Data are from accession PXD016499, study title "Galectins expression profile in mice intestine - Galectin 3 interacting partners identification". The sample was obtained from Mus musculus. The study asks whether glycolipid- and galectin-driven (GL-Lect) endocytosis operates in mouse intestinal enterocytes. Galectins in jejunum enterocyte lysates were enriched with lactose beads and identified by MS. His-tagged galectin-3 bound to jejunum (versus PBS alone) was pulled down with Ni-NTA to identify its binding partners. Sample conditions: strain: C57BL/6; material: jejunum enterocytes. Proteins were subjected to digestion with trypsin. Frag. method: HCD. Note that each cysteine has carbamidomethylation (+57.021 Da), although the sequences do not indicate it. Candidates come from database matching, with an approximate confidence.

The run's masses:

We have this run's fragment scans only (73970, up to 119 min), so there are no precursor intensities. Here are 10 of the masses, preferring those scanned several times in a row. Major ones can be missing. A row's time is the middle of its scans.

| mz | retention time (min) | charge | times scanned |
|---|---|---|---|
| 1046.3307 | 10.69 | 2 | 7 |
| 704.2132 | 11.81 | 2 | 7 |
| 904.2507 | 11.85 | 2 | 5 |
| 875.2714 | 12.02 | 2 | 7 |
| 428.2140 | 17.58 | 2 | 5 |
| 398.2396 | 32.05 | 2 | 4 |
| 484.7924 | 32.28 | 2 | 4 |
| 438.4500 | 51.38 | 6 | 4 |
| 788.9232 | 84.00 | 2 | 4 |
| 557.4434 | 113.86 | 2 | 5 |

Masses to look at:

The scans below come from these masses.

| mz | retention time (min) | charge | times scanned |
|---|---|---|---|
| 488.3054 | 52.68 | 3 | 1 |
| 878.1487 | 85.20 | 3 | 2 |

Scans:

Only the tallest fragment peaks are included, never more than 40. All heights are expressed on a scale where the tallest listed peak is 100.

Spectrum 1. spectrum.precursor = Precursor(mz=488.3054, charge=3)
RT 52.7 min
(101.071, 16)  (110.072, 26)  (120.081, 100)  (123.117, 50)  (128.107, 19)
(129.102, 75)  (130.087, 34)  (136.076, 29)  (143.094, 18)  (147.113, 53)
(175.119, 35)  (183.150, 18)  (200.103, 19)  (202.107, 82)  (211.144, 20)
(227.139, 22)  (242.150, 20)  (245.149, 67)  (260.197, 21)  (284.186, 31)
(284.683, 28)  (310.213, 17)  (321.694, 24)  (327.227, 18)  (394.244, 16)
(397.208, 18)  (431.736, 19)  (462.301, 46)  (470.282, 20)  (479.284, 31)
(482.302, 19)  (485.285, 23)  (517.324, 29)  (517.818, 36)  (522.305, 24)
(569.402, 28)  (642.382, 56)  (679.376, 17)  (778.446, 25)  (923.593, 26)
Fragment assignments: {"y1": 147.113, "y2": 260.197, "y5": 569.402, "y8": 923.593, "y8²⁺": 462.301, "y1-H2O": 129.102, "y1-NH3": 130.087, "y9-H2O²⁺": 517.324, "y9-NH3²⁺": 517.818, "b4-H2O": 394.244, "b5-H2O": 522.305, "a1": 101.071, "p-H2O³⁺": 482.302, "int. PIV": 310.213}
Best match: QGLLQPEKPIVLK (strong)

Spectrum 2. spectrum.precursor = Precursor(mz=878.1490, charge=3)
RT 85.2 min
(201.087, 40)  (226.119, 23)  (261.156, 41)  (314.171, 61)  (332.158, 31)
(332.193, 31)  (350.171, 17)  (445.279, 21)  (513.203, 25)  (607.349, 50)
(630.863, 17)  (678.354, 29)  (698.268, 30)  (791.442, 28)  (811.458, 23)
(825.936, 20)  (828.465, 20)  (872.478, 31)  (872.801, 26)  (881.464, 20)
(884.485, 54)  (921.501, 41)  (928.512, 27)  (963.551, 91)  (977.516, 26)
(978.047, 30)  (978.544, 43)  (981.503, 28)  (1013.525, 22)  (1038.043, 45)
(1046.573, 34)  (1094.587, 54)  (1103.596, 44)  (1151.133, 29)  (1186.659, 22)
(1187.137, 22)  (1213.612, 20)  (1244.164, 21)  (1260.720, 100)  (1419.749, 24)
Fragment assignments: {"y2": 261.156, "y3": 332.193, "y4": 445.279, "y10²⁺": 607.349, "y14²⁺": 828.465, "y16²⁺": 921.501, "y17²⁺": 978.047, "y18²⁺": 1046.573, "y19²⁺": 1103.596, "y21³⁺": 811.458, "b2": 201.087, "b3": 314.171, "b6": 678.354, "b7": 791.442, "b9": 977.516, "b13": 1419.749, "b17²⁺": 981.503, "b18²⁺": 1038.043, "b19²⁺": 1094.587, "b20²⁺": 1151.133, "b21²⁺": 1186.659, "p-NH3³⁺": 872.478, "y17²⁺ iso1": 978.544}
Best match: AEIINHLADLLTDQREEILLANK (very strong)

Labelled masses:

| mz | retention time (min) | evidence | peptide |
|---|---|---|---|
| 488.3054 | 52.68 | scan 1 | QGLLQPEKPIVLK |
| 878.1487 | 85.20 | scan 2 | AEIINHLADLLTDQREEILLANK |